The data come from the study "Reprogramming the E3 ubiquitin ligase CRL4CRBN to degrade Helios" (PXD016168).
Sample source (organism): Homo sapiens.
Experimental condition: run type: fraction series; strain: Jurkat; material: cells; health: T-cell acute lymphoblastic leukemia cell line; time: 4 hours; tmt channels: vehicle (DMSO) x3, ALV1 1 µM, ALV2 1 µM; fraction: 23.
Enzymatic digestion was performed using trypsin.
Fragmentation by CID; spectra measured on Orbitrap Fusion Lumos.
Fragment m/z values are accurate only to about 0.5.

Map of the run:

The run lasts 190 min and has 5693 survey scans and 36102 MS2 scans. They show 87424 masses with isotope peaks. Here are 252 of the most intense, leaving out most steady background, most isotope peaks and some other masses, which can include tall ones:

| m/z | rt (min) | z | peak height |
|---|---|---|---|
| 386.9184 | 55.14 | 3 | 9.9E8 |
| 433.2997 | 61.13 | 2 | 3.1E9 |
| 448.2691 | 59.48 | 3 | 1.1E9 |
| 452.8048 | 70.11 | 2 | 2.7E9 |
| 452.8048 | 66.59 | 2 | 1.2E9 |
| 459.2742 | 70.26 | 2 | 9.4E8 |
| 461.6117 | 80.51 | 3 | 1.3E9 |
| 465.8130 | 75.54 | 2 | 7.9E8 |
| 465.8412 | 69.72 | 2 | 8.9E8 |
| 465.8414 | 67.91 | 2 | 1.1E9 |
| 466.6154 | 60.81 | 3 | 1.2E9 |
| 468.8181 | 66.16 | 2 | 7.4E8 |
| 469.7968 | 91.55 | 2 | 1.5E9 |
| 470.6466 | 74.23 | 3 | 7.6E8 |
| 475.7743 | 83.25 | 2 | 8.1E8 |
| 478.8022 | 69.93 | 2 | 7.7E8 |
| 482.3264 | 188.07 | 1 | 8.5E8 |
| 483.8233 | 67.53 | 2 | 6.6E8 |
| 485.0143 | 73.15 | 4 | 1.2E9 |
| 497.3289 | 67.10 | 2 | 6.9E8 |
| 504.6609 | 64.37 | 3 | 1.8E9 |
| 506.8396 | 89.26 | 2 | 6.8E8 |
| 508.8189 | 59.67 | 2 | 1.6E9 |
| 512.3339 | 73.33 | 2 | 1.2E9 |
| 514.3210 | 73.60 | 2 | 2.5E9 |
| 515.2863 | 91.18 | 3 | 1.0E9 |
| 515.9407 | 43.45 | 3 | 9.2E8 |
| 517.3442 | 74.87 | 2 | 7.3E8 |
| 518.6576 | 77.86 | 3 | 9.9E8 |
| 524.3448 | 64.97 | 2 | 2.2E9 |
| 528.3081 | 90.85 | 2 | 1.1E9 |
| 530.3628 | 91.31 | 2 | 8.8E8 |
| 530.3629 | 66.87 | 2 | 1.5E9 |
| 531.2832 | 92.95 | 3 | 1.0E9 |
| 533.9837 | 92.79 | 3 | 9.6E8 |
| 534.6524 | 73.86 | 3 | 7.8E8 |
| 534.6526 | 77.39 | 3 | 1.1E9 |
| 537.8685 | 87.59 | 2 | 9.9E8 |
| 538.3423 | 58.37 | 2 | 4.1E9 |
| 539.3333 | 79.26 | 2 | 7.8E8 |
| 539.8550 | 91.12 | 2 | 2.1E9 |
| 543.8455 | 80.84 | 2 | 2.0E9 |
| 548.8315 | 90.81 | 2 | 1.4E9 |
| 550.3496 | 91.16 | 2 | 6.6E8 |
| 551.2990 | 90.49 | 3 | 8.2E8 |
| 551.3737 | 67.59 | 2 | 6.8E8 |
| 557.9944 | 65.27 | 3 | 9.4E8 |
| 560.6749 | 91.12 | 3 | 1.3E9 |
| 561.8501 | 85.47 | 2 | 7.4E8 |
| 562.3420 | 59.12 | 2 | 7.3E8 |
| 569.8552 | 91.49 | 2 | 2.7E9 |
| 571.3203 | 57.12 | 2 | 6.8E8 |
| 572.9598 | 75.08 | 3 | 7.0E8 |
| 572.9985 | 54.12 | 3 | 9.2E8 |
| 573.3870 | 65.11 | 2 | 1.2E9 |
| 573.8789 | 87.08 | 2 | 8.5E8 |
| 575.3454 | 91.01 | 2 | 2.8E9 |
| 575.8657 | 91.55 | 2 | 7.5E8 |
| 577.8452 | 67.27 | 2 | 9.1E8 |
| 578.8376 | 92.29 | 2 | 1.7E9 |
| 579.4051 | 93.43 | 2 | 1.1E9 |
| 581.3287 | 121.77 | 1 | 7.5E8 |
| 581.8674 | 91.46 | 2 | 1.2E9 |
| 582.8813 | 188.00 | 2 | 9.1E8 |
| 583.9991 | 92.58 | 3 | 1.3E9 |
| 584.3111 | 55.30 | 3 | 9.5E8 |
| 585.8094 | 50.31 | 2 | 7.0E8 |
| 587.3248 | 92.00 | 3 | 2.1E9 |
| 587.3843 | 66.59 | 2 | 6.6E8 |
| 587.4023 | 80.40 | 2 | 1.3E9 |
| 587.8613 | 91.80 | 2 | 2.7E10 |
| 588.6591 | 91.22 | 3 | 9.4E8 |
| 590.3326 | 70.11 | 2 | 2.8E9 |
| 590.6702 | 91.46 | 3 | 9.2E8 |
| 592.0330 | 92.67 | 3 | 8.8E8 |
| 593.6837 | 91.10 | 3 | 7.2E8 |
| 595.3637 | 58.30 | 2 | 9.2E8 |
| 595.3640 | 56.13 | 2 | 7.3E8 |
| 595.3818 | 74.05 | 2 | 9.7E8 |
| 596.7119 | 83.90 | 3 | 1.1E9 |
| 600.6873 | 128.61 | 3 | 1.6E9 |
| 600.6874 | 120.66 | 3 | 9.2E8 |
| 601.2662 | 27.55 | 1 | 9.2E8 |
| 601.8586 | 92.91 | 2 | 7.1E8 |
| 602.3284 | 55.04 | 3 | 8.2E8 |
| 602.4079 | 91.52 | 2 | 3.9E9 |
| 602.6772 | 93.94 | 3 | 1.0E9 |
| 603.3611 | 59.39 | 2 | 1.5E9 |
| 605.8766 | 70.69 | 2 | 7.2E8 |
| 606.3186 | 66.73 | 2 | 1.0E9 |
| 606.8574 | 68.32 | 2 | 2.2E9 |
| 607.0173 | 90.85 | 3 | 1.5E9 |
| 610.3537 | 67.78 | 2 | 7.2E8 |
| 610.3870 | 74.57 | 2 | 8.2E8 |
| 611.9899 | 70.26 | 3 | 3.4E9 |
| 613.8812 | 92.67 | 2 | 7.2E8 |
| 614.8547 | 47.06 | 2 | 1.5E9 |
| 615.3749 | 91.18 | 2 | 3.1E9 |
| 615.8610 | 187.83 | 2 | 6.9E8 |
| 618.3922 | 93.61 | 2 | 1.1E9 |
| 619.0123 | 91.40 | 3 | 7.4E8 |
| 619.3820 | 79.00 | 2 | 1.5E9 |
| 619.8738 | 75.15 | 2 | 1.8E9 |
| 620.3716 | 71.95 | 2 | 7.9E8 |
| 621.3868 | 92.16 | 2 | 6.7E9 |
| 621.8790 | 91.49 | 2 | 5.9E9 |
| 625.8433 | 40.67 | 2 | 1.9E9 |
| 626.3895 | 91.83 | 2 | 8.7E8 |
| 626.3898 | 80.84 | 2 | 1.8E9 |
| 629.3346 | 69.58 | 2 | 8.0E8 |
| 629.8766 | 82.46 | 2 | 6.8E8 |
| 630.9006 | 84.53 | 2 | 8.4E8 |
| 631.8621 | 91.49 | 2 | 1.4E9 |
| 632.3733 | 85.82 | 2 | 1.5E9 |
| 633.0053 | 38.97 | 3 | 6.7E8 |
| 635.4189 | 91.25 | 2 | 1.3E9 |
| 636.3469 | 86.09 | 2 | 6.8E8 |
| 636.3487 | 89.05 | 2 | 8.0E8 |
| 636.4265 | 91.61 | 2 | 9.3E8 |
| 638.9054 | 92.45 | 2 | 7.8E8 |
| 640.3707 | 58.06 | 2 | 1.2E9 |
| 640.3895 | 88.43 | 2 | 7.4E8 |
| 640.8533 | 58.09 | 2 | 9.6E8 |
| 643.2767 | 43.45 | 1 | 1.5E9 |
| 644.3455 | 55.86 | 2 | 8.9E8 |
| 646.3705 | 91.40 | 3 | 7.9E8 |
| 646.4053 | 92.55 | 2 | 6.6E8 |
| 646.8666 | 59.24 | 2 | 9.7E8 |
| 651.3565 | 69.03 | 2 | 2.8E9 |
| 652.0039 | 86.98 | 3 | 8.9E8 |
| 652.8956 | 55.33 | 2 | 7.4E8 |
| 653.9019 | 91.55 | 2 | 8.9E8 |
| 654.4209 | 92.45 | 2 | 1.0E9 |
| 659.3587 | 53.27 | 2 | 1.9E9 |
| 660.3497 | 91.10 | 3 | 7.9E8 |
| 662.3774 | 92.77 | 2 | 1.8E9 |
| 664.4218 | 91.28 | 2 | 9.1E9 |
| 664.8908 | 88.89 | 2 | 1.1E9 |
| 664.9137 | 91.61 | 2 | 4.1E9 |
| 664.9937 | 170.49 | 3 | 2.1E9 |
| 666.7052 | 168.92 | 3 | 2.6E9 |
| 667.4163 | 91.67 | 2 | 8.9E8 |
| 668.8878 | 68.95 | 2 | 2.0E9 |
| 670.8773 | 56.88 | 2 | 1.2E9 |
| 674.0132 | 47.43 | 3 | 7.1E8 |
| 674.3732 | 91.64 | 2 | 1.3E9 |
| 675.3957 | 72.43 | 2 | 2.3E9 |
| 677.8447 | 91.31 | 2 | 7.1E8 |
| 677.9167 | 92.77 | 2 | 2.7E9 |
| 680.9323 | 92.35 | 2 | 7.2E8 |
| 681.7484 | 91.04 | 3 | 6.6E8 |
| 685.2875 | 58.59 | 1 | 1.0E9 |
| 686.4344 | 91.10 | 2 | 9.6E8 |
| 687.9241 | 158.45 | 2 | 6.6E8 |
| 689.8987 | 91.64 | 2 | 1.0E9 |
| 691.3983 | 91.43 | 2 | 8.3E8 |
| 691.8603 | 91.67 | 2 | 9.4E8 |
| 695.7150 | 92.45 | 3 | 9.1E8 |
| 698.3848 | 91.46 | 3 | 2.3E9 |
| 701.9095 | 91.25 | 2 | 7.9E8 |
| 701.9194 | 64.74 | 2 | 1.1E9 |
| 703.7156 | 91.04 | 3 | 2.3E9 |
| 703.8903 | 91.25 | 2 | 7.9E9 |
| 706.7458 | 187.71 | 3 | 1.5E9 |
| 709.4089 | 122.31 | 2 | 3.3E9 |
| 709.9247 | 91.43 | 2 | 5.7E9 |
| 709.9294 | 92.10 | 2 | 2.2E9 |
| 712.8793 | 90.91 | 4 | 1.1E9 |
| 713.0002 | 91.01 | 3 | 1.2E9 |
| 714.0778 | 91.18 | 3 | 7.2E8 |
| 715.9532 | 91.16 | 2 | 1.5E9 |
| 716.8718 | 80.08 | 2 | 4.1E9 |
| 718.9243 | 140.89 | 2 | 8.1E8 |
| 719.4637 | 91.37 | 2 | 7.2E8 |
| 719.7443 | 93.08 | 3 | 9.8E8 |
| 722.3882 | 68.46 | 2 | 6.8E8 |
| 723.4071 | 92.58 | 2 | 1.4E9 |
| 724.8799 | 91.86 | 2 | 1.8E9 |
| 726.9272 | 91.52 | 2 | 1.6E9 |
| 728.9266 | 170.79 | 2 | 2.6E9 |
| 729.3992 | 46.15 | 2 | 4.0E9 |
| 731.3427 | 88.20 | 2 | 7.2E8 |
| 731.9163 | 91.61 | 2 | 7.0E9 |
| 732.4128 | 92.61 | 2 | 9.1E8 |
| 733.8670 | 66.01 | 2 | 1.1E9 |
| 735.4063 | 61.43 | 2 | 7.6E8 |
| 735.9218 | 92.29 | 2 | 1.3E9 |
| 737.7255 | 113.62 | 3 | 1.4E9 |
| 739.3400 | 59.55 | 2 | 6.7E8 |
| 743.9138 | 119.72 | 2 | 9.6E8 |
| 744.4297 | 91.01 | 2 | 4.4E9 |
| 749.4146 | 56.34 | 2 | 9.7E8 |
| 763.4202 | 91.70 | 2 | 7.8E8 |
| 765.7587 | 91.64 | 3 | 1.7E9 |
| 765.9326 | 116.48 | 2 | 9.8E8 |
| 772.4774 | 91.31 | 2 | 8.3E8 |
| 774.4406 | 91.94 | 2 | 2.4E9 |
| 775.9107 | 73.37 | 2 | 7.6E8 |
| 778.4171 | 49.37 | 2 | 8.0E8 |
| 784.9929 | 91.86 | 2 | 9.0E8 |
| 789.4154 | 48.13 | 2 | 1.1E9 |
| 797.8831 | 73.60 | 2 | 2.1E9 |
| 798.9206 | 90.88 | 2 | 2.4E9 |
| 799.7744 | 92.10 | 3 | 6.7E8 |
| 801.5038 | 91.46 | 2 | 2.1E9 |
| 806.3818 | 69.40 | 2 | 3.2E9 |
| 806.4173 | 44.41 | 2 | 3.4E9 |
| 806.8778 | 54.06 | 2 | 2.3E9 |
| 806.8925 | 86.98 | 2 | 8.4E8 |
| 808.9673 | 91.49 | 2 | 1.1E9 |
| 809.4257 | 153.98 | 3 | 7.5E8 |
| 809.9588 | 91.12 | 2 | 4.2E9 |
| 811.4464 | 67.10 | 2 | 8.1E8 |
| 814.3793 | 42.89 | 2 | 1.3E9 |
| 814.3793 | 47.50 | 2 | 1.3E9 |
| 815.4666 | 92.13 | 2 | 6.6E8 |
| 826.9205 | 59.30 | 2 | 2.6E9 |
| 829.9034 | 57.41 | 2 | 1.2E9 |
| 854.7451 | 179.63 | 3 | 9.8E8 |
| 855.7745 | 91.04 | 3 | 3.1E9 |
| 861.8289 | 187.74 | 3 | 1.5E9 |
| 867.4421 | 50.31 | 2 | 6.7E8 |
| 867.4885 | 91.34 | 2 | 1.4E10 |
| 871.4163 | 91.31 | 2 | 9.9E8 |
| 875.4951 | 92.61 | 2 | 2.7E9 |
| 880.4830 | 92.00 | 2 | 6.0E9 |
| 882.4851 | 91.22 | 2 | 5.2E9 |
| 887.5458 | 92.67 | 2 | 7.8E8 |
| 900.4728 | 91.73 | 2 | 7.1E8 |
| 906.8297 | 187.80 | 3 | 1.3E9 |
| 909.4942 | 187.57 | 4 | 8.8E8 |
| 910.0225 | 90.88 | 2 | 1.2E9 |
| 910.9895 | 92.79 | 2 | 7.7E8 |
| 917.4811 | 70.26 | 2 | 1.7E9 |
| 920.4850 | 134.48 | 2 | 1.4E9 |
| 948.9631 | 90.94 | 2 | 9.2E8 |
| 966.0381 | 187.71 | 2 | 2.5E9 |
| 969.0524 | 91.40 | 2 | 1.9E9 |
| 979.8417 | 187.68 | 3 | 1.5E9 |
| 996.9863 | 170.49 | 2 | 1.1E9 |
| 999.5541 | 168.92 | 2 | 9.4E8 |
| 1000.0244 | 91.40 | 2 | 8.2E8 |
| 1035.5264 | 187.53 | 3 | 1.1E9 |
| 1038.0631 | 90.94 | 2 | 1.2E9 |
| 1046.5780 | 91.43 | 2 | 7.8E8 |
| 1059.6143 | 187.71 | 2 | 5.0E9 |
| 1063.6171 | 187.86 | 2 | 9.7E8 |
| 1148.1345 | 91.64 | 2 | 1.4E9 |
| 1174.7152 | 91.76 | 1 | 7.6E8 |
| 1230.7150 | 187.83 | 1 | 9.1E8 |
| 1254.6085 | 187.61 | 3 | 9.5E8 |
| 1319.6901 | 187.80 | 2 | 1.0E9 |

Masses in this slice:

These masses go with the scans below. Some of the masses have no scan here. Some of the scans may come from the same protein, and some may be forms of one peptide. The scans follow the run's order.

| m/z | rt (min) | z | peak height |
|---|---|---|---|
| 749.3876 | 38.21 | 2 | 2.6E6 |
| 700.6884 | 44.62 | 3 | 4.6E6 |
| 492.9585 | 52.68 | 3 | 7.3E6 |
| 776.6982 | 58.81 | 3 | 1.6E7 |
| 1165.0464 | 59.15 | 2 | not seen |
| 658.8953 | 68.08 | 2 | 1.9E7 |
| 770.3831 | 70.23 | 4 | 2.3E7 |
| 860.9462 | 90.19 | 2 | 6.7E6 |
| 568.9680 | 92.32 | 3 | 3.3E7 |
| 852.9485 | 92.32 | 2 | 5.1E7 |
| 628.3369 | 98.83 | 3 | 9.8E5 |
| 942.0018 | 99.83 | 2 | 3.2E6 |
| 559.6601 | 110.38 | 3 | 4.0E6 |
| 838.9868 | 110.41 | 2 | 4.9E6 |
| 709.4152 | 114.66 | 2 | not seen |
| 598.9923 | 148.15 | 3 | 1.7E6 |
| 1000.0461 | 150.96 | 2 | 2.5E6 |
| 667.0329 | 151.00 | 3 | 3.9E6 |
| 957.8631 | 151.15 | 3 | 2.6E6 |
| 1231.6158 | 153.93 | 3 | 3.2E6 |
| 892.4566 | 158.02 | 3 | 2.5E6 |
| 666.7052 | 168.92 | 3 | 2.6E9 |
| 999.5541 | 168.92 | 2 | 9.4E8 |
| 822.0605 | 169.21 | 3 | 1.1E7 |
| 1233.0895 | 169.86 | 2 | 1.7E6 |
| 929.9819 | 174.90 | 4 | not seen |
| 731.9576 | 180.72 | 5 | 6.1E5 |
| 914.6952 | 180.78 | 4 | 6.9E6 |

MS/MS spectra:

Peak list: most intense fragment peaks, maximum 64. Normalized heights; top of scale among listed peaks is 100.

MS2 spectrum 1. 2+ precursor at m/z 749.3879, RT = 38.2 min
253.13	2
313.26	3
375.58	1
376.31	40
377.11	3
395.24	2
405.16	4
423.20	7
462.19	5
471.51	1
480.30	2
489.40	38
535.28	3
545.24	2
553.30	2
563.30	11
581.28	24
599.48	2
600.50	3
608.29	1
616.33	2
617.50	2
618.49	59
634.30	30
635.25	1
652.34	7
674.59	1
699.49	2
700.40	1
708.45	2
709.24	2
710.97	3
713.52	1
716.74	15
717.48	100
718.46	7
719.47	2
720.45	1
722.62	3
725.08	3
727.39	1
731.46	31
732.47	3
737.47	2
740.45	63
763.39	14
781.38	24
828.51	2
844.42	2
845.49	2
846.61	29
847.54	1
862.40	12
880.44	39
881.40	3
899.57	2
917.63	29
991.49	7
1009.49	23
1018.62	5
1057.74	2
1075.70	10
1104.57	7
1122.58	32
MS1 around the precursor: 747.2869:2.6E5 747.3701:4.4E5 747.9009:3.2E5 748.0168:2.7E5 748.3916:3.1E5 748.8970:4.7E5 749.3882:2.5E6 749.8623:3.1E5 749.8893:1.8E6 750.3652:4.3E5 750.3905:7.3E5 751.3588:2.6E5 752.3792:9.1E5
Identified fragments:
mz,ion
376.31,y1
377.11,y1 M+1
489.40,y2
634.30,b3-H2O
635.25,b3-H2O M+1
652.34,b3
699.49,y4-H2O
700.40,y4-H2O M+1
717.48,y4
718.46,y4 M+1
740.45,p-H2O^2
763.39,b4-H2O
781.38,b4
828.51,y5-H2O
846.61,y5
847.54,y5 M+1
991.49,b6-H2O
1009.49,b6
1122.58,b7
Call: [TMT6plex]-M[Oxidation]C[Carbamidomethyl]DEDIIK[TMT6plex] (0.95)
From: E3 ISG15--protein ligase HERC5 (HERC5, Q9UII4)

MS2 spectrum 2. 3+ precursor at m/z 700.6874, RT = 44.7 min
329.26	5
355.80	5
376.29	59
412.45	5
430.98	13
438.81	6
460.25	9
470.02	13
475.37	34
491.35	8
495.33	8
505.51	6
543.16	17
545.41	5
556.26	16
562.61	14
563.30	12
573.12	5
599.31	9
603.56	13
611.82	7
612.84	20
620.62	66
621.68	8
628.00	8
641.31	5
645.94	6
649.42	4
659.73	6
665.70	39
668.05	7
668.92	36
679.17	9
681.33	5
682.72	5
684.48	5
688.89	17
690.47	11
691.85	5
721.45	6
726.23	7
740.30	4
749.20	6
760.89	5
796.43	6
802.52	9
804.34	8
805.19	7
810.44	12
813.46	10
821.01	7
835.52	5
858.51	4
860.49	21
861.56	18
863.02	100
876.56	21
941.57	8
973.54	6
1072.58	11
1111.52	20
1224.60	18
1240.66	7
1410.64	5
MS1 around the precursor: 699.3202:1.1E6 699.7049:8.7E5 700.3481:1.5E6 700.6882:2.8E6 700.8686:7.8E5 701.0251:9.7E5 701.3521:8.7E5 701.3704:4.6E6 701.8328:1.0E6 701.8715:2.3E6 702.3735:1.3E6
Identified fragments:
mz,ion
376.29,y1
438.81,y6^2
475.37,y2
495.33,y7^2
556.26,b8^2
603.56,y3
612.84,b9^2
641.31,b10^2
645.94,y10^2
681.33,b4
690.47,y4
802.52,y5-NH3
804.34,b13-H2O^2
810.44,b5
813.46,b13^2
858.51,y6-H2O
863.02,b14^2
876.56,y6
1111.52,b8
1224.60,b9
1410.64,b11
Call: [TMT6plex]-SSNYEN[Deamidated]GEIGESQVK[TMT6plex] (0.90)
From: Inositol 1,4,5-trisphosphate-gated calcium channel ITPR2 (ITPR2, Q14571)

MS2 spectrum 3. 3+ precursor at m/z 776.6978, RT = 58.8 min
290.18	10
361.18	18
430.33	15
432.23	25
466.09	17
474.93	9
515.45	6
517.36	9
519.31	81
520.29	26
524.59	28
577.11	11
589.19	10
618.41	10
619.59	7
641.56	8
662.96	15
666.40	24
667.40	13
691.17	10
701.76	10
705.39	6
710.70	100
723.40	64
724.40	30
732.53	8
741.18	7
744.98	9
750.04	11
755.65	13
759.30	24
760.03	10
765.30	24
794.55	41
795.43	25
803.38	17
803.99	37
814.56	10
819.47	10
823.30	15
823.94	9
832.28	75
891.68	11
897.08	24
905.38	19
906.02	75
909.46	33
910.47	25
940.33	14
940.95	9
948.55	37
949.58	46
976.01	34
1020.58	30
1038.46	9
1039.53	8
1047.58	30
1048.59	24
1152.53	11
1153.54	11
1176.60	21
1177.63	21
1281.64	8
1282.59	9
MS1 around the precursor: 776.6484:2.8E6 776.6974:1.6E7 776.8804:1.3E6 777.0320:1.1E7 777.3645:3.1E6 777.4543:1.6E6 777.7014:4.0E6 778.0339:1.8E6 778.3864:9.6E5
Identified fragments:
mz,ion
290.18,y2
361.18,y3
430.33,b2
432.23,y4
517.36,b3
519.31,y5
520.29,y5 M+1
577.11,y11^2
589.19,b10^2
618.41,b4
641.56,y12^2
666.40,y6
667.40,y6 M+1
691.17,y13^2
705.39,y7-H2O
710.70,b12^2
723.40,y7
724.40,y7 M+1
732.53,b6
755.65,y14^2
794.55,y8 or b14-H2O^2
803.38,b14^2
819.47,b7
832.28,b15^2
905.38,b16^2
909.46,y9
948.55,b8
1038.46,y10
1047.58,b9
1048.59,b9 M+1
1152.53,y11
1176.60,b10
1281.64,y12
Call: [TMT6plex]-SLSTGGSEVENEDAGFSAADR (0.99)
From: TBC1 domain family member 14 (TBC1D14, Q9P2M4)

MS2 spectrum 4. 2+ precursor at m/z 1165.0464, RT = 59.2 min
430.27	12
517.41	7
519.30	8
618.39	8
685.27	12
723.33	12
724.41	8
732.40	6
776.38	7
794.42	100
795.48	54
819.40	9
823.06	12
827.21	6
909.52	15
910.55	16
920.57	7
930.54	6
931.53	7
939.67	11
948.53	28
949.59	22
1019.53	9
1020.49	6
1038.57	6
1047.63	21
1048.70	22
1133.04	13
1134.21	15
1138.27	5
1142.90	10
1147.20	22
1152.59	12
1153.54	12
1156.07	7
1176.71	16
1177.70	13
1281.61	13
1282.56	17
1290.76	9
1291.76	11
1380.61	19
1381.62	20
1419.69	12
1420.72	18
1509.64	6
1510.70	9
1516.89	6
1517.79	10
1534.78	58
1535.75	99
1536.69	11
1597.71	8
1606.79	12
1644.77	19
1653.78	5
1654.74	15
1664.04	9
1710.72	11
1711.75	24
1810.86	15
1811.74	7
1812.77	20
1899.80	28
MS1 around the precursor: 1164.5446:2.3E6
Identified fragments:
mz,ion
430.27,b2
517.41,b3
519.30,y5
618.39,b4
723.33,y7
732.40,b6
776.38,y8-H2O
794.42,y8
795.48,y8 M+1
819.40,b7
909.52,y9
920.57,a8
930.54,b8-H2O
931.53,b8-NH3
948.53,b8
949.59,b8 M+1
1019.53,a9
1038.57,y10
1047.63,b9
1152.59,y11
1176.71,b10
1177.70,b10 M+1
1281.61,y12
1290.76,b11
1380.61,y13
1381.62,y13 M+1
1419.69,b12
1509.64,y14
1516.89,b13-H2O
1517.79,b13-NH3
1534.78,b13
1644.77,b15-H2O
1653.78,y16
1710.72,y17
Call: [TMT6plex]-SLSTGGSEVENEDAGFSAADR via the M+1 peak (0.70); alternatively [TMT6plex]-SLSTGGSEVEN[Deamidated]EDAGFSAADR (0.25)
From: TBC1 domain family member 14 (TBC1D14, Q9P2M4)

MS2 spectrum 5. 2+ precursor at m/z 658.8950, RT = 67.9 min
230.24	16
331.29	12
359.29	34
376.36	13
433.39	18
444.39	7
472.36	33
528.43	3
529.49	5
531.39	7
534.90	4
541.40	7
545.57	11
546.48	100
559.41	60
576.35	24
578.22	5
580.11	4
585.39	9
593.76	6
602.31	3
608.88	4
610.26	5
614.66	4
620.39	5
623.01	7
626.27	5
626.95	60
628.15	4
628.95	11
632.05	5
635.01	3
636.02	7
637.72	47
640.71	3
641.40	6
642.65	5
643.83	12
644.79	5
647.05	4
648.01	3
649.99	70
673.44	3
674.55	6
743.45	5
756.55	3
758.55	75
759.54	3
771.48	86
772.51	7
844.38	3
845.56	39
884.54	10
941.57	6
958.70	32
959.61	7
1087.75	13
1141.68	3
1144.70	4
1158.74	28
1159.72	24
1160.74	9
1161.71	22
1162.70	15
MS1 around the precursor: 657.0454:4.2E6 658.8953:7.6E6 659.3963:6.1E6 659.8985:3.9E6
Identified fragments:
mz,ion
331.29,a1
359.29,b1
376.36,y1
433.39,y2
444.39,a2
472.36,b2
528.43,y3-H2O
529.49,y3-NH3
531.39,a3
541.40,b3-H2O
546.48,y3
559.41,b3
649.99,p-H2O^2
743.45,a5
758.55,y5
759.54,y5 M+1
771.48,b5
772.51,b5 M+1
845.56,y6
884.54,b6
941.57,b7
958.70,y7
959.61,y7 M+1
Call: [TMT6plex]-ELSPDLGK[TMT6plex] (0.99)
From: E3 ISG15--protein ligase HERC5 (HERC5, Q9UII4)

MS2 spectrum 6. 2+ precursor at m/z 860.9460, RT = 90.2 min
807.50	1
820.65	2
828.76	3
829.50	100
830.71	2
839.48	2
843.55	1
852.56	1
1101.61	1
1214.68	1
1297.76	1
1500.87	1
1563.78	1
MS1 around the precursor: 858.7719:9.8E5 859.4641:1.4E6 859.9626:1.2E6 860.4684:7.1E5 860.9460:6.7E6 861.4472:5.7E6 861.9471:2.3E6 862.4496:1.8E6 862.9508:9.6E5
Identified fragments: no ion series assigned
Call: [TMT6plex]-M[Oxidation]MLC[Carbamidomethyl]TTSQFK[TMT6plex] (0.40); alternatively [TMT6plex]-MM[Oxidation]LC[Carbamidomethyl]TTSQFK[TMT6plex] (0.20)
From: CWF19-like protein 1 (CWF19L1, Q69YN2), if the peptide is right

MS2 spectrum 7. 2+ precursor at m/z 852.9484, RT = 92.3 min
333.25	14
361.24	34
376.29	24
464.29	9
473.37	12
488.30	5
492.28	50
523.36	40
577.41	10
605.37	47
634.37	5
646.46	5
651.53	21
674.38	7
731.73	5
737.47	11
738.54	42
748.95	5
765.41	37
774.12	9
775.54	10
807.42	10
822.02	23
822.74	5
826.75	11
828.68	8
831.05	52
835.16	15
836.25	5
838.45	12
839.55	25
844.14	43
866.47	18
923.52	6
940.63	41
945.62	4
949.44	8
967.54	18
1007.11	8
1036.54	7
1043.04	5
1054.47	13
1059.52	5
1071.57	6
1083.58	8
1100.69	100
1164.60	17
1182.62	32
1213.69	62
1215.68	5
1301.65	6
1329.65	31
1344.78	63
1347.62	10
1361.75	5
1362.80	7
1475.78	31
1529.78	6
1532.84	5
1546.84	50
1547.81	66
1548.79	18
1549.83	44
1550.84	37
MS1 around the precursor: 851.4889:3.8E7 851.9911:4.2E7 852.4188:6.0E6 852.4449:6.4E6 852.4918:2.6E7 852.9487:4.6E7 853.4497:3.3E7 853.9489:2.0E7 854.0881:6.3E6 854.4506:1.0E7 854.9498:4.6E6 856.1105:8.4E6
Identified fragments:
mz,ion
333.25,a1
361.24,b1
376.29,y1
464.29,a2
492.28,b2
523.36,y2
577.41,a3
605.37,b3
634.37,y3-NH3
651.53,y3
737.47,a4
738.54,y4
765.41,b4
838.45,a5
839.55,y5
844.14,p-H2O^2
866.47,b5
923.52,y6-NH3
940.63,y6
949.44,b6-H2O
967.54,b6
1036.54,b7-H2O
1054.47,b7
1083.58,y7-NH3
1100.69,y7
1164.60,b8-H2O
1182.62,b8
1213.69,y8
1301.65,a9
1329.65,b9
1344.78,y9
Call: [TMT6plex]-MMLC[Carbamidomethyl]TTSQFK[TMT6plex] (0.99)
From: CWF19-like protein 1 (CWF19L1, Q69YN2)

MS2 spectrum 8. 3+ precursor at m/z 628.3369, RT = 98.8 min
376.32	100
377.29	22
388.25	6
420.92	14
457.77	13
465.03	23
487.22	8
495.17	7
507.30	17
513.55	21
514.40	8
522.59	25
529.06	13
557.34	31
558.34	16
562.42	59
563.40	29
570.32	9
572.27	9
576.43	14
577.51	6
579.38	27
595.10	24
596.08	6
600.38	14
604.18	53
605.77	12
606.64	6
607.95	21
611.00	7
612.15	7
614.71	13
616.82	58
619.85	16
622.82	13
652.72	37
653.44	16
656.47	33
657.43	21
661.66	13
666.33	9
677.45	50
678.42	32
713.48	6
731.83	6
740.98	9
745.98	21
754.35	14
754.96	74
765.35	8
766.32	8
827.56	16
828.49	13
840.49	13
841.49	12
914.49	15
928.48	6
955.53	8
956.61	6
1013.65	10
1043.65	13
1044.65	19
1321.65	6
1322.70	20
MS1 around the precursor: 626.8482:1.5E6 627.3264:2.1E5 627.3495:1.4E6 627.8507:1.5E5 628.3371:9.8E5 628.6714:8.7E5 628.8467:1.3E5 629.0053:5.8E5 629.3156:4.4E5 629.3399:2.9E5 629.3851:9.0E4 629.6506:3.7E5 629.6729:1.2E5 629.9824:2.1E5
Identified fragments:
mz,ion
376.32,y1
377.29,y1 M+1
420.92,y4^2
465.03,b7^2
513.55,b8-H2O^2
522.59,b8^2
529.06,y6^2
557.34,b3
562.42,y2
563.40,y2 M+1
595.10,b9-H2O^2
604.18,b9^2
614.71,y8^2
652.72,b10-H2O^2
656.47,b4
661.66,b10^2
677.45,y3
713.48,b5
754.35,b11^2
827.56,b6
840.49,y4
928.48,b7
955.53,y5
1043.65,b8
1321.65,b10
Call: [TMT6plex]-DVIVGNTDYDWK[TMT6plex] (0.99)
From: E3 ISG15--protein ligase HERC5 (HERC5, Q9UII4)

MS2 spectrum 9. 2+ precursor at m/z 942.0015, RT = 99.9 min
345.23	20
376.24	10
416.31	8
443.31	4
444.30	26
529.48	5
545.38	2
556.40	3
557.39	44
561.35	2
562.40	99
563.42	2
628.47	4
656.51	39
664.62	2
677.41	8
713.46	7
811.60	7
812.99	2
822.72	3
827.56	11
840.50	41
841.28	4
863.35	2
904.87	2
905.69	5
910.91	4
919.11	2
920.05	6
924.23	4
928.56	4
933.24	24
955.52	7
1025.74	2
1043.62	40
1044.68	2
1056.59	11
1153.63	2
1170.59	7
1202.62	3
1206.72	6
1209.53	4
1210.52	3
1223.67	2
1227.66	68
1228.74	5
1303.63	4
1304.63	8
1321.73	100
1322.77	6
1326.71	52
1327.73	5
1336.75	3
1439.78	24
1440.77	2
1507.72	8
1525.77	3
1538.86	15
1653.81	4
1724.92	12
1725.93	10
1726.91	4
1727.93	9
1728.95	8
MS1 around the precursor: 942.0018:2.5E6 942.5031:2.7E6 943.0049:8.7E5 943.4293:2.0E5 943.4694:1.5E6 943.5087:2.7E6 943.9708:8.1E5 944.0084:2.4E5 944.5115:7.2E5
Same neutral mass as scan 8, at another charge. The peaks in common include that scan's b7, b8, b10, y1, y2, y3, y4 and y5.
Identified fragments:
mz,ion
345.23,b1
376.24,y1
416.31,a2
444.30,b2
529.48,a3
545.38,y2-NH3
557.39,b3
562.40,y2
563.42,y2 M+1
628.47,a4
656.51,b4
677.41,y3
713.46,b5
827.56,b6
840.50,y4
928.56,b7
933.24,p-H2O^2
955.52,y5
1025.74,b8-H2O
1043.62,b8
1044.68,b8 M+1
1056.59,y6
1153.63,y7-NH3
1170.59,y7
1206.72,b9
1209.53,y8-H2O
1227.66,y8
1228.74,y8 M+1
1303.63,b10-H2O
1304.63,b10-NH3
1321.73,b10
1322.77,b10 M+1
1326.71,y9
1327.73,y9 M+1
1439.78,y10
1440.77,y10 M+1
1507.72,b11
1538.86,y11
Call: [TMT6plex]-DVIVGNTDYDWK[TMT6plex] (0.99)
From: E3 ISG15--protein ligase HERC5 (HERC5, Q9UII4)

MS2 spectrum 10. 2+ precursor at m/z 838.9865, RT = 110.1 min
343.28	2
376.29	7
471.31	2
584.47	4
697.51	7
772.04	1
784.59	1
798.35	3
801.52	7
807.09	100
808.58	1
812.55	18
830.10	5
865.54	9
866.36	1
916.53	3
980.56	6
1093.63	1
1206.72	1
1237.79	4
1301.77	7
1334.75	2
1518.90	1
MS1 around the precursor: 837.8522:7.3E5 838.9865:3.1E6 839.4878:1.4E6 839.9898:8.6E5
Identified fragments:
mz,ion
343.28,b1
376.29,y1
471.31,b2
584.47,b3
697.51,b4
812.55,b5
830.10,p-H2O^2
865.54,y5
866.36,y5 M+1
980.56,y6
1093.63,y7
1206.72,y8
1301.77,b9
1334.75,y9
Call: [TMT6plex]-IQLIN[Deamidated]NM[Oxidation]LDK[TMT6plex] (0.98)
From: Phosphoglycerate kinase 1 (PGK1, P00558)

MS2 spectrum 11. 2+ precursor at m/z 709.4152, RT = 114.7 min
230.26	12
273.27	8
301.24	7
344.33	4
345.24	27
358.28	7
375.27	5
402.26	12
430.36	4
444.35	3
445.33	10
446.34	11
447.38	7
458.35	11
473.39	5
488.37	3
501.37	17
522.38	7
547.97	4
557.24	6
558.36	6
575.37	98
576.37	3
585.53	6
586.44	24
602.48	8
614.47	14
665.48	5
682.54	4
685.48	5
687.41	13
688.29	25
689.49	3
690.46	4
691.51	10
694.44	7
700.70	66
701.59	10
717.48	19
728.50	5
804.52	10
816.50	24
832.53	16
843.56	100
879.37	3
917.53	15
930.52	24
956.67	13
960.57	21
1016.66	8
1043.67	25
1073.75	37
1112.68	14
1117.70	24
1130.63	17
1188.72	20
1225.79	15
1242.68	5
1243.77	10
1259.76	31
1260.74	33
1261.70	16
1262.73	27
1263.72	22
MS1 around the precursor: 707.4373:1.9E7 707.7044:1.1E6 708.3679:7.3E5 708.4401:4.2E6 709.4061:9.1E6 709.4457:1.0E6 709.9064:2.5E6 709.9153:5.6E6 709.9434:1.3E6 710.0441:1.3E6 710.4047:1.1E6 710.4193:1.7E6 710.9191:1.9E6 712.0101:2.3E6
Identified fragments:
mz,ion
273.27,a1
301.24,b1
358.28,y3-NH3
375.27,y3
402.26,b2
444.35,y4-H2O
445.33,y4-NH3
473.39,a3
501.37,b3
558.36,y5-NH3
575.37,y5
576.37,y5 M+1
586.44,a4
614.47,b4
690.46,y6
700.70,p-H2O^2
728.50,b5
804.52,y7
843.56,b6
917.53,y8
956.67,b7
1016.66,y9
1043.67,b8
1112.68,b9-H2O
1117.70,y10
1130.63,b9
1225.79,b10-H2O
1243.77,b10
Call: [TMT6plex]-ATVLNDLSSLR (0.99)
From: Centrosomal protein of 135 kDa (CEP135, Q66GS9)

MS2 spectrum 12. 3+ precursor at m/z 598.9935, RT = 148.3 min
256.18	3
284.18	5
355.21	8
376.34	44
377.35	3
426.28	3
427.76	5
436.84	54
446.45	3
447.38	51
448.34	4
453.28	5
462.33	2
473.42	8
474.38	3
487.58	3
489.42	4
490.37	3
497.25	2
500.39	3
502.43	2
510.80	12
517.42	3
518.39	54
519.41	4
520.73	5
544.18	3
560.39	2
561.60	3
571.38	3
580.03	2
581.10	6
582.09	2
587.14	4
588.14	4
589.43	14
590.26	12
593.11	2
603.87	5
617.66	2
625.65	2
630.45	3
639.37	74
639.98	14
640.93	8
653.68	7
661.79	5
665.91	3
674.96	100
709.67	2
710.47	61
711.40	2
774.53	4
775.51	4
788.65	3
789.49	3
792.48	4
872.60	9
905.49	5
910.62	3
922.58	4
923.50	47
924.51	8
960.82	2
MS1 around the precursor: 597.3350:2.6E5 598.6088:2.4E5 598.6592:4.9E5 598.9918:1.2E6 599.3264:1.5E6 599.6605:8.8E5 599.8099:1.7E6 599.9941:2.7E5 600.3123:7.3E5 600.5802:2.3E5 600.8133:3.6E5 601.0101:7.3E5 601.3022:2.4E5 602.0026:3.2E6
Identified fragments:
mz,ion
376.34,y1
377.35,y1 M+1
436.84,y6^2
447.38,y2
448.34,y2 M+1
489.42,a2
510.80,b7^2
517.42,b2
518.39,y3
519.41,y3 M+1
571.38,y4-H2O
589.43,y4
603.87,b8^2
639.37,b9^2
639.98,y10^2
674.96,b10^2
710.47,b11^2
792.48,b5
872.60,y6
905.49,b6-H2O
923.50,b6
924.51,b6 M+1
Call: [TMT6plex]-WTSTSMPWAAAK[TMT6plex] (0.99)
From: Isoaspartyl peptidase/L-asparaginase (ASRGL1, Q7L266)

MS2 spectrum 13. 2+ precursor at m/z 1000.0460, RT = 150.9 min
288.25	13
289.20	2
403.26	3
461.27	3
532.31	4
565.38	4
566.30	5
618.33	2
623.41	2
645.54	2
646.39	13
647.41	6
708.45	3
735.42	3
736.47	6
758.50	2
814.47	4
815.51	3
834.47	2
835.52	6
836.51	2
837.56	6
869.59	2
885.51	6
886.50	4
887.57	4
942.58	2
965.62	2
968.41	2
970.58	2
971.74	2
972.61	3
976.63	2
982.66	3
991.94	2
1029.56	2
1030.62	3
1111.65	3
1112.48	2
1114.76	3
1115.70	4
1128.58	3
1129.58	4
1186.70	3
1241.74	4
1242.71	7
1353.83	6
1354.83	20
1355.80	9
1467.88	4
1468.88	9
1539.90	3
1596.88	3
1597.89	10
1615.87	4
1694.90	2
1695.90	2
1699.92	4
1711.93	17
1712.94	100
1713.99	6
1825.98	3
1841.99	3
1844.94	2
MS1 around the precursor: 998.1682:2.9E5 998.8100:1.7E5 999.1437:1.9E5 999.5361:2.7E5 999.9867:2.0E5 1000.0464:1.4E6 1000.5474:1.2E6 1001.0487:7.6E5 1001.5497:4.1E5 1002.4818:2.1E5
Identified fragments:
mz,ion
288.25,y2
403.26,y3
461.27,b2
618.33,a4
645.54,y5
646.39,b4
647.41,b4 M+1
758.50,y6
814.47,b6
885.51,b7
886.50,b7 M+1
942.58,b8
970.58,y8
1029.56,b9
1111.65,b10-NH3
1112.48,b10-NH3 M+1
1114.76,y10
1128.58,b10
1241.74,b11
1353.83,y13
1354.83,b12
1355.80,b12 M+1
1596.88,b14
1694.90,b15-NH3
1695.90,b15-NH3 M+1
1711.93,b15
Call: [TMT6plex]-AC[Carbamidomethyl]ANPAAGSVILLEN[Deamidated]LR (0.98)
From: Phosphoglycerate kinase 1 (PGK1, P00558)

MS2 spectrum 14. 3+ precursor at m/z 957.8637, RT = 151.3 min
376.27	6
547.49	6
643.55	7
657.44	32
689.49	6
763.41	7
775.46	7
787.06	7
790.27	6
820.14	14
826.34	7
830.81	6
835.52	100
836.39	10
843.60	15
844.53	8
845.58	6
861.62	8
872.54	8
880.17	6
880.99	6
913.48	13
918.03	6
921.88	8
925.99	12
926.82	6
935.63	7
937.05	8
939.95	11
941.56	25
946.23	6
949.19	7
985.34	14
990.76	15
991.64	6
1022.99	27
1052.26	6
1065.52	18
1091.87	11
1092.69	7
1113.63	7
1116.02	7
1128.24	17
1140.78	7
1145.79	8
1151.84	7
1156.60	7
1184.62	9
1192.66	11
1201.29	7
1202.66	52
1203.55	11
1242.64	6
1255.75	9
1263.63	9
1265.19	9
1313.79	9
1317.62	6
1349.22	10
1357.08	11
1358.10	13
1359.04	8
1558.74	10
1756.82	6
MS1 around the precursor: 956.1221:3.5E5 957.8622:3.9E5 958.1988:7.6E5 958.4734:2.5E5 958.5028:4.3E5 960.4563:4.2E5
Identified fragments:
mz,ion
376.27,y1
657.44,b7^2
689.49,y4
835.52,b11^2
843.60,b5
844.53,b5 M+1
861.62,y6
941.56,b13^2
990.76,y7
991.64,y7 M+1
1156.60,b17^2
1184.62,y9-H2O
1202.66,y9
1203.55,y9 M+1
1265.19,y19^2
1313.79,b7
1317.62,y10
1558.74,y13
Call: [TMT6plex]-LLQQMLK[TMT6plex]PGSDPDEGDEALK[TMT6plex] (0.99)
From: Inositol 1,4,5-trisphosphate-gated calcium channel ITPR2 (ITPR2, Q14571)

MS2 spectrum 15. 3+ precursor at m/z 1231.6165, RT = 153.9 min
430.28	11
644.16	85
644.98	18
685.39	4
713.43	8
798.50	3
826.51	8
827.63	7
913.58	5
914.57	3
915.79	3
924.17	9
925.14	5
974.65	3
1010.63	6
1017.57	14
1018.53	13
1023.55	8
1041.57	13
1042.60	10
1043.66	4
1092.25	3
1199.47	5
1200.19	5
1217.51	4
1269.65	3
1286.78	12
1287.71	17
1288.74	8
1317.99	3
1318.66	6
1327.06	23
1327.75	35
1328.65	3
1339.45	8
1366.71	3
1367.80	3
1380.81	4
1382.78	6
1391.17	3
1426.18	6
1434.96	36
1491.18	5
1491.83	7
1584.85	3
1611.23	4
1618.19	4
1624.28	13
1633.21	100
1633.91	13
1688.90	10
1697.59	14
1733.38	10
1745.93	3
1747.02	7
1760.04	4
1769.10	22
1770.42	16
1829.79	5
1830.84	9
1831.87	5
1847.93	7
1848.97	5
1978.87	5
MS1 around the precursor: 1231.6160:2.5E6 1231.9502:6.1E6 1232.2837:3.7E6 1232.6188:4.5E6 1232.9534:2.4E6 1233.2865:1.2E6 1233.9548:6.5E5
Identified fragments:
mz,ion
430.28,b2
644.16,y12^2 or y19-H2O^3
685.39,a4
713.43,b4
798.50,a5
826.51,b5
913.58,b6
914.57,b6 M+1
924.17,y18^2
974.65,y19^2
1017.57,y10
1023.55,b7-H2O
1041.57,b7
1042.60,b7 M+1
1286.78,y12
1327.06,y27^2
1745.93,b15
1760.04,b33^2
Call: [TMT6plex]-AEPWLSQPASGSAYATPGAYGDIRPSAASWVGSR (0.90)
From: LEM domain-containing protein 2 (LEMD2, Q8NC56)

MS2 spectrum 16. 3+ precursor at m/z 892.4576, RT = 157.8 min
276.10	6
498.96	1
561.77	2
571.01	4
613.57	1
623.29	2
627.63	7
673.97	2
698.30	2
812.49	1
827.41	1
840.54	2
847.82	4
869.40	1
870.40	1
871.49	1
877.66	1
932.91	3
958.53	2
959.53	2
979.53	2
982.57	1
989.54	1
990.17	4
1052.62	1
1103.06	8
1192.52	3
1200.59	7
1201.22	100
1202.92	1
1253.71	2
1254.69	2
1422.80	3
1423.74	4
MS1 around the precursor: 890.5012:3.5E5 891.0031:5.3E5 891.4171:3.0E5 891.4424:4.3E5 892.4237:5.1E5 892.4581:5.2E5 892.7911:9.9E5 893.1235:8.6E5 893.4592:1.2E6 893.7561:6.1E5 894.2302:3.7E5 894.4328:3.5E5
Identified fragments:
mz,ion
276.10,y2
571.01,b9^2
627.63,b10^2
847.82,b14^2
932.91,b16^2
979.53,b7-NH3
1103.06,b19^2
1200.59,b21^2
1422.80,y13
Call: [TMT6plex]-HSLQSVDSGIPTLEIGNPEPVPC[Carbamidomethyl] (0.90)
From: TBC1 domain family member 14 (TBC1D14, Q9P2M4)

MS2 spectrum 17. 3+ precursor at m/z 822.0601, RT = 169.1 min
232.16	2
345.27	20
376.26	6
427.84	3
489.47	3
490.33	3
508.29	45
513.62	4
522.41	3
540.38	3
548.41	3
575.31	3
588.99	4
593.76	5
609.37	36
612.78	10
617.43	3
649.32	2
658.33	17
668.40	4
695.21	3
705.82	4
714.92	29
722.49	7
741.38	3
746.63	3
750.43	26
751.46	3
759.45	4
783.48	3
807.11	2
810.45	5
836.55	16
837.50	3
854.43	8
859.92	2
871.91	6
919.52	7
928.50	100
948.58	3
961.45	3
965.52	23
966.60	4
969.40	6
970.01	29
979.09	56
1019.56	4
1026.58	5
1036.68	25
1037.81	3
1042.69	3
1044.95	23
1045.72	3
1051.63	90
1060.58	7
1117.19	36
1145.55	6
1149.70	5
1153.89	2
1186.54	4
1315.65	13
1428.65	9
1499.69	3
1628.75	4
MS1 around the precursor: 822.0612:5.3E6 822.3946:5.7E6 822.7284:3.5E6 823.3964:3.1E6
Identified fragments:
mz,ion
232.16,y2
345.27,y3
508.29,y4
522.41,b2-H2O
540.38,b2
575.31,y10^2
609.37,y5
649.32,b9-H2O^2
658.33,b9^2
668.40,b3
705.82,b10-H2O^2
714.92,b10^2
722.49,y6
741.38,b11-H2O^2
750.43,b11^2
783.48,b4
836.55,y7
854.43,b5
871.91,b13^2
919.52,b14-H2O^2
928.50,b14^2
948.58,y8-NH3
965.52,y8
966.60,y8 M+1
969.40,b6
970.01,b15-H2O^2
979.09,b15^2
1019.56,y9-NH3
1026.58,b7
1036.68,y18^2 or y9
1051.63,b16-H2O^2
1060.58,b16^2
1117.19,b17^2
1145.55,b18^2
1149.70,y10
1186.54,b8
1315.65,b9
1428.65,b10
1499.69,b11
1628.75,b12
Call: [TMT6plex]-YFQDADGC[Carbamidomethyl]ELAENITYLGR (0.99)
From: CWF19-like protein 1 (CWF19L1, Q69YN2)

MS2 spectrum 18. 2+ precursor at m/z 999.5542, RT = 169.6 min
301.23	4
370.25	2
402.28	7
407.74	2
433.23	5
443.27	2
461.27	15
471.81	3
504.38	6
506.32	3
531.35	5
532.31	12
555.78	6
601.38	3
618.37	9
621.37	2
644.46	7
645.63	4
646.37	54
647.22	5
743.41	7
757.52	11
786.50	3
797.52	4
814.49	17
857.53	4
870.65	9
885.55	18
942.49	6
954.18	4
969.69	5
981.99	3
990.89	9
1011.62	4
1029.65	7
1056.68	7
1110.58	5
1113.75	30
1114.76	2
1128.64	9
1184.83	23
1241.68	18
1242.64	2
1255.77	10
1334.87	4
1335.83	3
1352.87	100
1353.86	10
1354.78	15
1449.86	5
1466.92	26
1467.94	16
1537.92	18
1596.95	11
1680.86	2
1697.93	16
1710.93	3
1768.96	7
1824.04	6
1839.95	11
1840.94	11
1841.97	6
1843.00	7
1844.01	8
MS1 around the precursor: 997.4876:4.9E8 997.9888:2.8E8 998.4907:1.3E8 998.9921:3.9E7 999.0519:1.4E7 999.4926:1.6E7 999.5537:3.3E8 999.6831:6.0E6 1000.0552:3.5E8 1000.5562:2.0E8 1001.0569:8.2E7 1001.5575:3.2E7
Compared with scan 13, the neutral mass is about 0.98 Da lighter. Shared peaks include that scan's b6, b7, b8, b9, b10, b11, b12 and b14.
Identified fragments:
mz,ion
301.23,b1
402.28,y3
433.23,a2
443.27,b2-H2O
461.27,b2
504.38,a3
531.35,y4
532.31,b3
618.37,a4
644.46,y5
645.63,y5 M+1
646.37,b4
647.22,b4 M+1
743.41,b5
757.52,y6
786.50,a6
797.52,b6-NH3
814.49,b6
857.53,a7
870.65,y7
885.55,b7
942.49,b8
969.69,y8
990.89,p-H2O^2
1011.62,b9-H2O
1029.65,b9
1056.68,y9
1110.58,b10-H2O
1113.75,y10
1114.76,y10 M+1
1128.64,b10
1184.83,y11
1241.68,b11
1242.64,b11 M+1
1255.77,y12
1334.87,y13-H2O
1352.87,y13
1353.86,y13 M+1
1354.78,b12
1466.92,y14
1467.94,b13
1537.92,y15
1596.95,b14
1680.86,y16-NH3
1697.93,y16
1710.93,b15
1824.04,b16
Call: [TMT6plex]-AC[Carbamidomethyl]ANPAAGSVILLENLR (0.99)
From: Phosphoglycerate kinase 1 (PGK1, P00558)

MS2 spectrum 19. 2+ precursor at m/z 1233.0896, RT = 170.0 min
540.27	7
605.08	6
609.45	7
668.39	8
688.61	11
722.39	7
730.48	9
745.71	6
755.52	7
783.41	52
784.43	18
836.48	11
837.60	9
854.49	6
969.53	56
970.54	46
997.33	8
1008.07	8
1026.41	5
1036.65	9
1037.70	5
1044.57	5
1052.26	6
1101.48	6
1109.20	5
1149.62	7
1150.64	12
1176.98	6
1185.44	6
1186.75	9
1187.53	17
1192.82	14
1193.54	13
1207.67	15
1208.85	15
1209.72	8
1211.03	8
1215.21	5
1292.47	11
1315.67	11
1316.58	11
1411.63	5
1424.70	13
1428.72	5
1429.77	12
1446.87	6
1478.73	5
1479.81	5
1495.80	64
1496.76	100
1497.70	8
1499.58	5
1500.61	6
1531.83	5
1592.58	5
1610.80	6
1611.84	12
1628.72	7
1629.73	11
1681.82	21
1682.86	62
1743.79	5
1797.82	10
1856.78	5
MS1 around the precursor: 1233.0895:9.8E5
Identified fragments:
mz,ion
540.27,b2
609.45,y5
668.39,b3
722.39,y6
755.52,a4
783.41,b4
784.43,b4 M+1
836.48,y7 or b5-H2O
854.49,b5
969.53,b6
1026.41,b7
1036.65,y9 or y18^2
1149.62,y10
1315.67,b9
1316.58,b9 M+1
1411.63,b10-NH3
1428.72,b10
1478.73,y13-NH3
1479.81,y13-NH3 M+1
1495.80,y13
1499.58,b11
1500.61,b11 M+1
1611.84,b12-NH3
1628.72,b12
1681.82,y15
Call: [TMT6plex]-YFQDADGC[Carbamidomethyl]ELAENITYLGR via the M+1 peak (0.75); alternatively [TMT6plex]-YFQDADGC[Carbamidomethyl]ELAEN[Deamidated]ITYLGR (0.20)
From: CWF19-like protein 1 (CWF19L1, Q69YN2)

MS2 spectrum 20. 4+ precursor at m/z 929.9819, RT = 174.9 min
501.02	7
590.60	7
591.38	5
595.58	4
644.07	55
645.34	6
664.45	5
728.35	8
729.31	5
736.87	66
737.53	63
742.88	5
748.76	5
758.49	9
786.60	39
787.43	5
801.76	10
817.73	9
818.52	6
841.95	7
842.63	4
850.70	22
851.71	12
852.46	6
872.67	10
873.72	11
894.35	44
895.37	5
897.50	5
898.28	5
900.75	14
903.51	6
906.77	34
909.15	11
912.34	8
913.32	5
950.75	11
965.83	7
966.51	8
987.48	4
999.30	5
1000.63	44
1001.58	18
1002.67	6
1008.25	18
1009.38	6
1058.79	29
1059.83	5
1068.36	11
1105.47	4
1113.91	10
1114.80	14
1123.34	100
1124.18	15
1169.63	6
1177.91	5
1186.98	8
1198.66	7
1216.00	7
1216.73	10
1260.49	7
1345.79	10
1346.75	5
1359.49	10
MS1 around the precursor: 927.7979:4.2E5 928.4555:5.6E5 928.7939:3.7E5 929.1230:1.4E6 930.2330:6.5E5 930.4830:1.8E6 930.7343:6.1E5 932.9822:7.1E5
Identified fragments:
mz,ion
644.07,y9^2
645.34,b5
736.87,y10^2
758.49,b6
786.60,y11^2
850.70,y12^2
872.67,b7
894.35,y13^2
900.75,b15-H2O^2 or y21-H2O^3
906.77,y21^3
950.75,y14^2
966.51,b16^2
1000.63,b8
1001.58,b8 M+1
1008.25,y15^2
1058.79,y16^2
1123.34,b19^2
1186.98,y18^2
1198.66,b10
1345.79,b11
1346.75,b11 M+1
1359.49,y21^2
Call: [TMT6plex]-LGTSGLNQPTFQQTDLSQVWPEANQHFSK[TMT6plex] (0.99)
From: Isoform 2 of CCR4-NOT transcription complex subunit 1 (CNOT1, A5YKK6-2)

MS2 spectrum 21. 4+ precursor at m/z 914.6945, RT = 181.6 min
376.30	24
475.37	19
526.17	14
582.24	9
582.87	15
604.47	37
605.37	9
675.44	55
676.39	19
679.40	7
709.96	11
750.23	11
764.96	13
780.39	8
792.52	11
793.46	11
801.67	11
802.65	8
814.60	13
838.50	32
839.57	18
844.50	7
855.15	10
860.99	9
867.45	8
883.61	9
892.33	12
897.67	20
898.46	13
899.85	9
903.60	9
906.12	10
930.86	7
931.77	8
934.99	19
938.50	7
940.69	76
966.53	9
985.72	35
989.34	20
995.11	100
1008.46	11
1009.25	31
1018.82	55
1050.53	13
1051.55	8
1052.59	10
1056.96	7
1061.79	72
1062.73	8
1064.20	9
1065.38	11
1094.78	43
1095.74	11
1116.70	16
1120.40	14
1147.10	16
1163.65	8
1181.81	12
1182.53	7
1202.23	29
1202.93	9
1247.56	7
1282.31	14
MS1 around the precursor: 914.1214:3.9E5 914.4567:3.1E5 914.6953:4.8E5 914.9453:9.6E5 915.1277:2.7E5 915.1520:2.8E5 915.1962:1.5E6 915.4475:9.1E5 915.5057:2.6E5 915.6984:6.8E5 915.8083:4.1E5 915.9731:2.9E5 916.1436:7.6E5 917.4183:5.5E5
Identified fragments:
mz,ion
376.30,y1
475.37,y2
604.47,y3
605.37,y3 M+1
675.44,y4
676.39,y4 M+1
679.40,b4
792.52,b5
801.67,b18^3
838.50,y5
839.57,y5 M+1
966.53,y6
995.11,b15^2
1008.46,y14^2
1050.53,b7
1051.55,b7 M+1
1094.78,y7
1095.74,y7 M+1
1120.40,b17^2
1163.65,b8
1181.81,y17^2
1247.56,y18^2
Call: [TMT6plex]-AAFC[Carbamidomethyl]LEELMMTNPHNHLYC[Carbamidomethyl]QQYAEVK[TMT6plex] (0.99)
From: ER membrane protein complex subunit 2 (EMC2, Q15006)

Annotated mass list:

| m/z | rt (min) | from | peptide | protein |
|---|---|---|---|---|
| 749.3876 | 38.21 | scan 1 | [TMT6plex]-M[Oxidation]C[Carbamidomethyl]DEDIIK[TMT6plex] | HERC5 |
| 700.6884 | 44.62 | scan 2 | [TMT6plex]-SSNYEN[Deamidated]GEIGESQVK[TMT6plex] | ITPR2 |
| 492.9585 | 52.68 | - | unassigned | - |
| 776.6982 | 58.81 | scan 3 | [TMT6plex]-SLSTGGSEVENEDAGFSAADR | TBC1D14 |
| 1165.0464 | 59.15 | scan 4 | [TMT6plex]-SLSTGGSEVENEDAGFSAADR via the M+1 peak (uncertain) | TBC1D14 |
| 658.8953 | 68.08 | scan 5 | [TMT6plex]-ELSPDLGK[TMT6plex] | HERC5 |
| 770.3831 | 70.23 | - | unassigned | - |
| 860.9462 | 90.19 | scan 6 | [TMT6plex]-M[Oxidation]MLC[Carbamidomethyl]TTSQFK[TMT6plex] (only a guess) | CWF19L1, if the peptide is right |
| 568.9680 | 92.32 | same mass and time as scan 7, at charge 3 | [TMT6plex]-MMLC[Carbamidomethyl]TTSQFK[TMT6plex] | CWF19L1 |
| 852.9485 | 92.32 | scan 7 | [TMT6plex]-MMLC[Carbamidomethyl]TTSQFK[TMT6plex] | CWF19L1 |
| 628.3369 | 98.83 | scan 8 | [TMT6plex]-DVIVGNTDYDWK[TMT6plex] | HERC5 |
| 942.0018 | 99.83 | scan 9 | [TMT6plex]-DVIVGNTDYDWK[TMT6plex] | HERC5 |
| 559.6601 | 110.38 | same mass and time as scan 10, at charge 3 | [TMT6plex]-IQLIN[Deamidated]NM[Oxidation]LDK[TMT6plex] | PGK1 |
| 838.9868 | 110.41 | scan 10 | [TMT6plex]-IQLIN[Deamidated]NM[Oxidation]LDK[TMT6plex] | PGK1 |
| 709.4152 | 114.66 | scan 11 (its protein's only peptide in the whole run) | [TMT6plex]-ATVLNDLSSLR | CEP135 (rests on one peptide) |
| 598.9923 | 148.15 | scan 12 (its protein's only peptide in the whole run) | [TMT6plex]-WTSTSMPWAAAK[TMT6plex] | ASRGL1 (rests on one peptide) |
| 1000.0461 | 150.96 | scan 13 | [TMT6plex]-AC[Carbamidomethyl]ANPAAGSVILLEN[Deamidated]LR | PGK1 |
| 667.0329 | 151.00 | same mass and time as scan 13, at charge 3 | [TMT6plex]-AC[Carbamidomethyl]ANPAAGSVILLEN[Deamidated]LR | PGK1 |
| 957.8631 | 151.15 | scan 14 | [TMT6plex]-LLQQMLK[TMT6plex]PGSDPDEGDEALK[TMT6plex] | ITPR2 |
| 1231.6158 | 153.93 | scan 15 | [TMT6plex]-AEPWLSQPASGSAYATPGAYGDIRPSAASWVGSR | LEMD2 |
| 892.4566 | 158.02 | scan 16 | [TMT6plex]-HSLQSVDSGIPTLEIGNPEPVPC[Carbamidomethyl] | TBC1D14 |
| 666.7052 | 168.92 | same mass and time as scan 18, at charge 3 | [TMT6plex]-AC[Carbamidomethyl]ANPAAGSVILLENLR | PGK1 |
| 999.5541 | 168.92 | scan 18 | [TMT6plex]-AC[Carbamidomethyl]ANPAAGSVILLENLR | PGK1 |
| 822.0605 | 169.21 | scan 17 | [TMT6plex]-YFQDADGC[Carbamidomethyl]ELAENITYLGR | CWF19L1 |
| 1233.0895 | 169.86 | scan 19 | [TMT6plex]-YFQDADGC[Carbamidomethyl]ELAENITYLGR via the M+1 peak (uncertain) | CWF19L1 |
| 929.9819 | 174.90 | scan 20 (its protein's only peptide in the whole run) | [TMT6plex]-LGTSGLNQPTFQQTDLSQVWPEANQHFSK[TMT6plex] | CNOT1 (rests on one peptide) |
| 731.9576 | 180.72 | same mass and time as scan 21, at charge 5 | [TMT6plex]-AAFC[Carbamidomethyl]LEELMMTNPHNHLYC[Carbamidomethyl]QQYAEVK[TMT6plex] | EMC2 |
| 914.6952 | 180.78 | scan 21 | [TMT6plex]-AAFC[Carbamidomethyl]LEELMMTNPHNHLYC[Carbamidomethyl]QQYAEVK[TMT6plex] | EMC2 |

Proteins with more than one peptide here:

- Scans 1, 5, 8 and 9: 3 peptides of E3 ISG15--protein ligase HERC5 (HERC5, Q9UII4). These scans cover residues 808-815, 891-898 and 907-918 of its 1024 residues.
- Scans 2 and 14: 2 peptides of Inositol 1,4,5-trisphosphate-gated calcium channel ITPR2 (ITPR2, Q14571). These scans cover residues 1133-1147 and 2121-2140 of its 2701 residues.
- Scans 3, 4 and 16: 2 peptides of TBC1 domain family member 14 (TBC1D14, Q9P2M4). These scans cover residues 59-81 and 439-459 of its 693 residues.
- Scans 7, 17 and 19: 2 peptides of CWF19-like protein 1 (CWF19L1, Q69YN2). These scans cover residues 80-98 and 138-147 of its 538 residues. Scan 6 may belong here too.
- Scans 10, 13 and 18: 2 peptides of Phosphoglycerate kinase 1 (PGK1, P00558). These scans cover residues 107-123 and 221-230 of its 417 residues.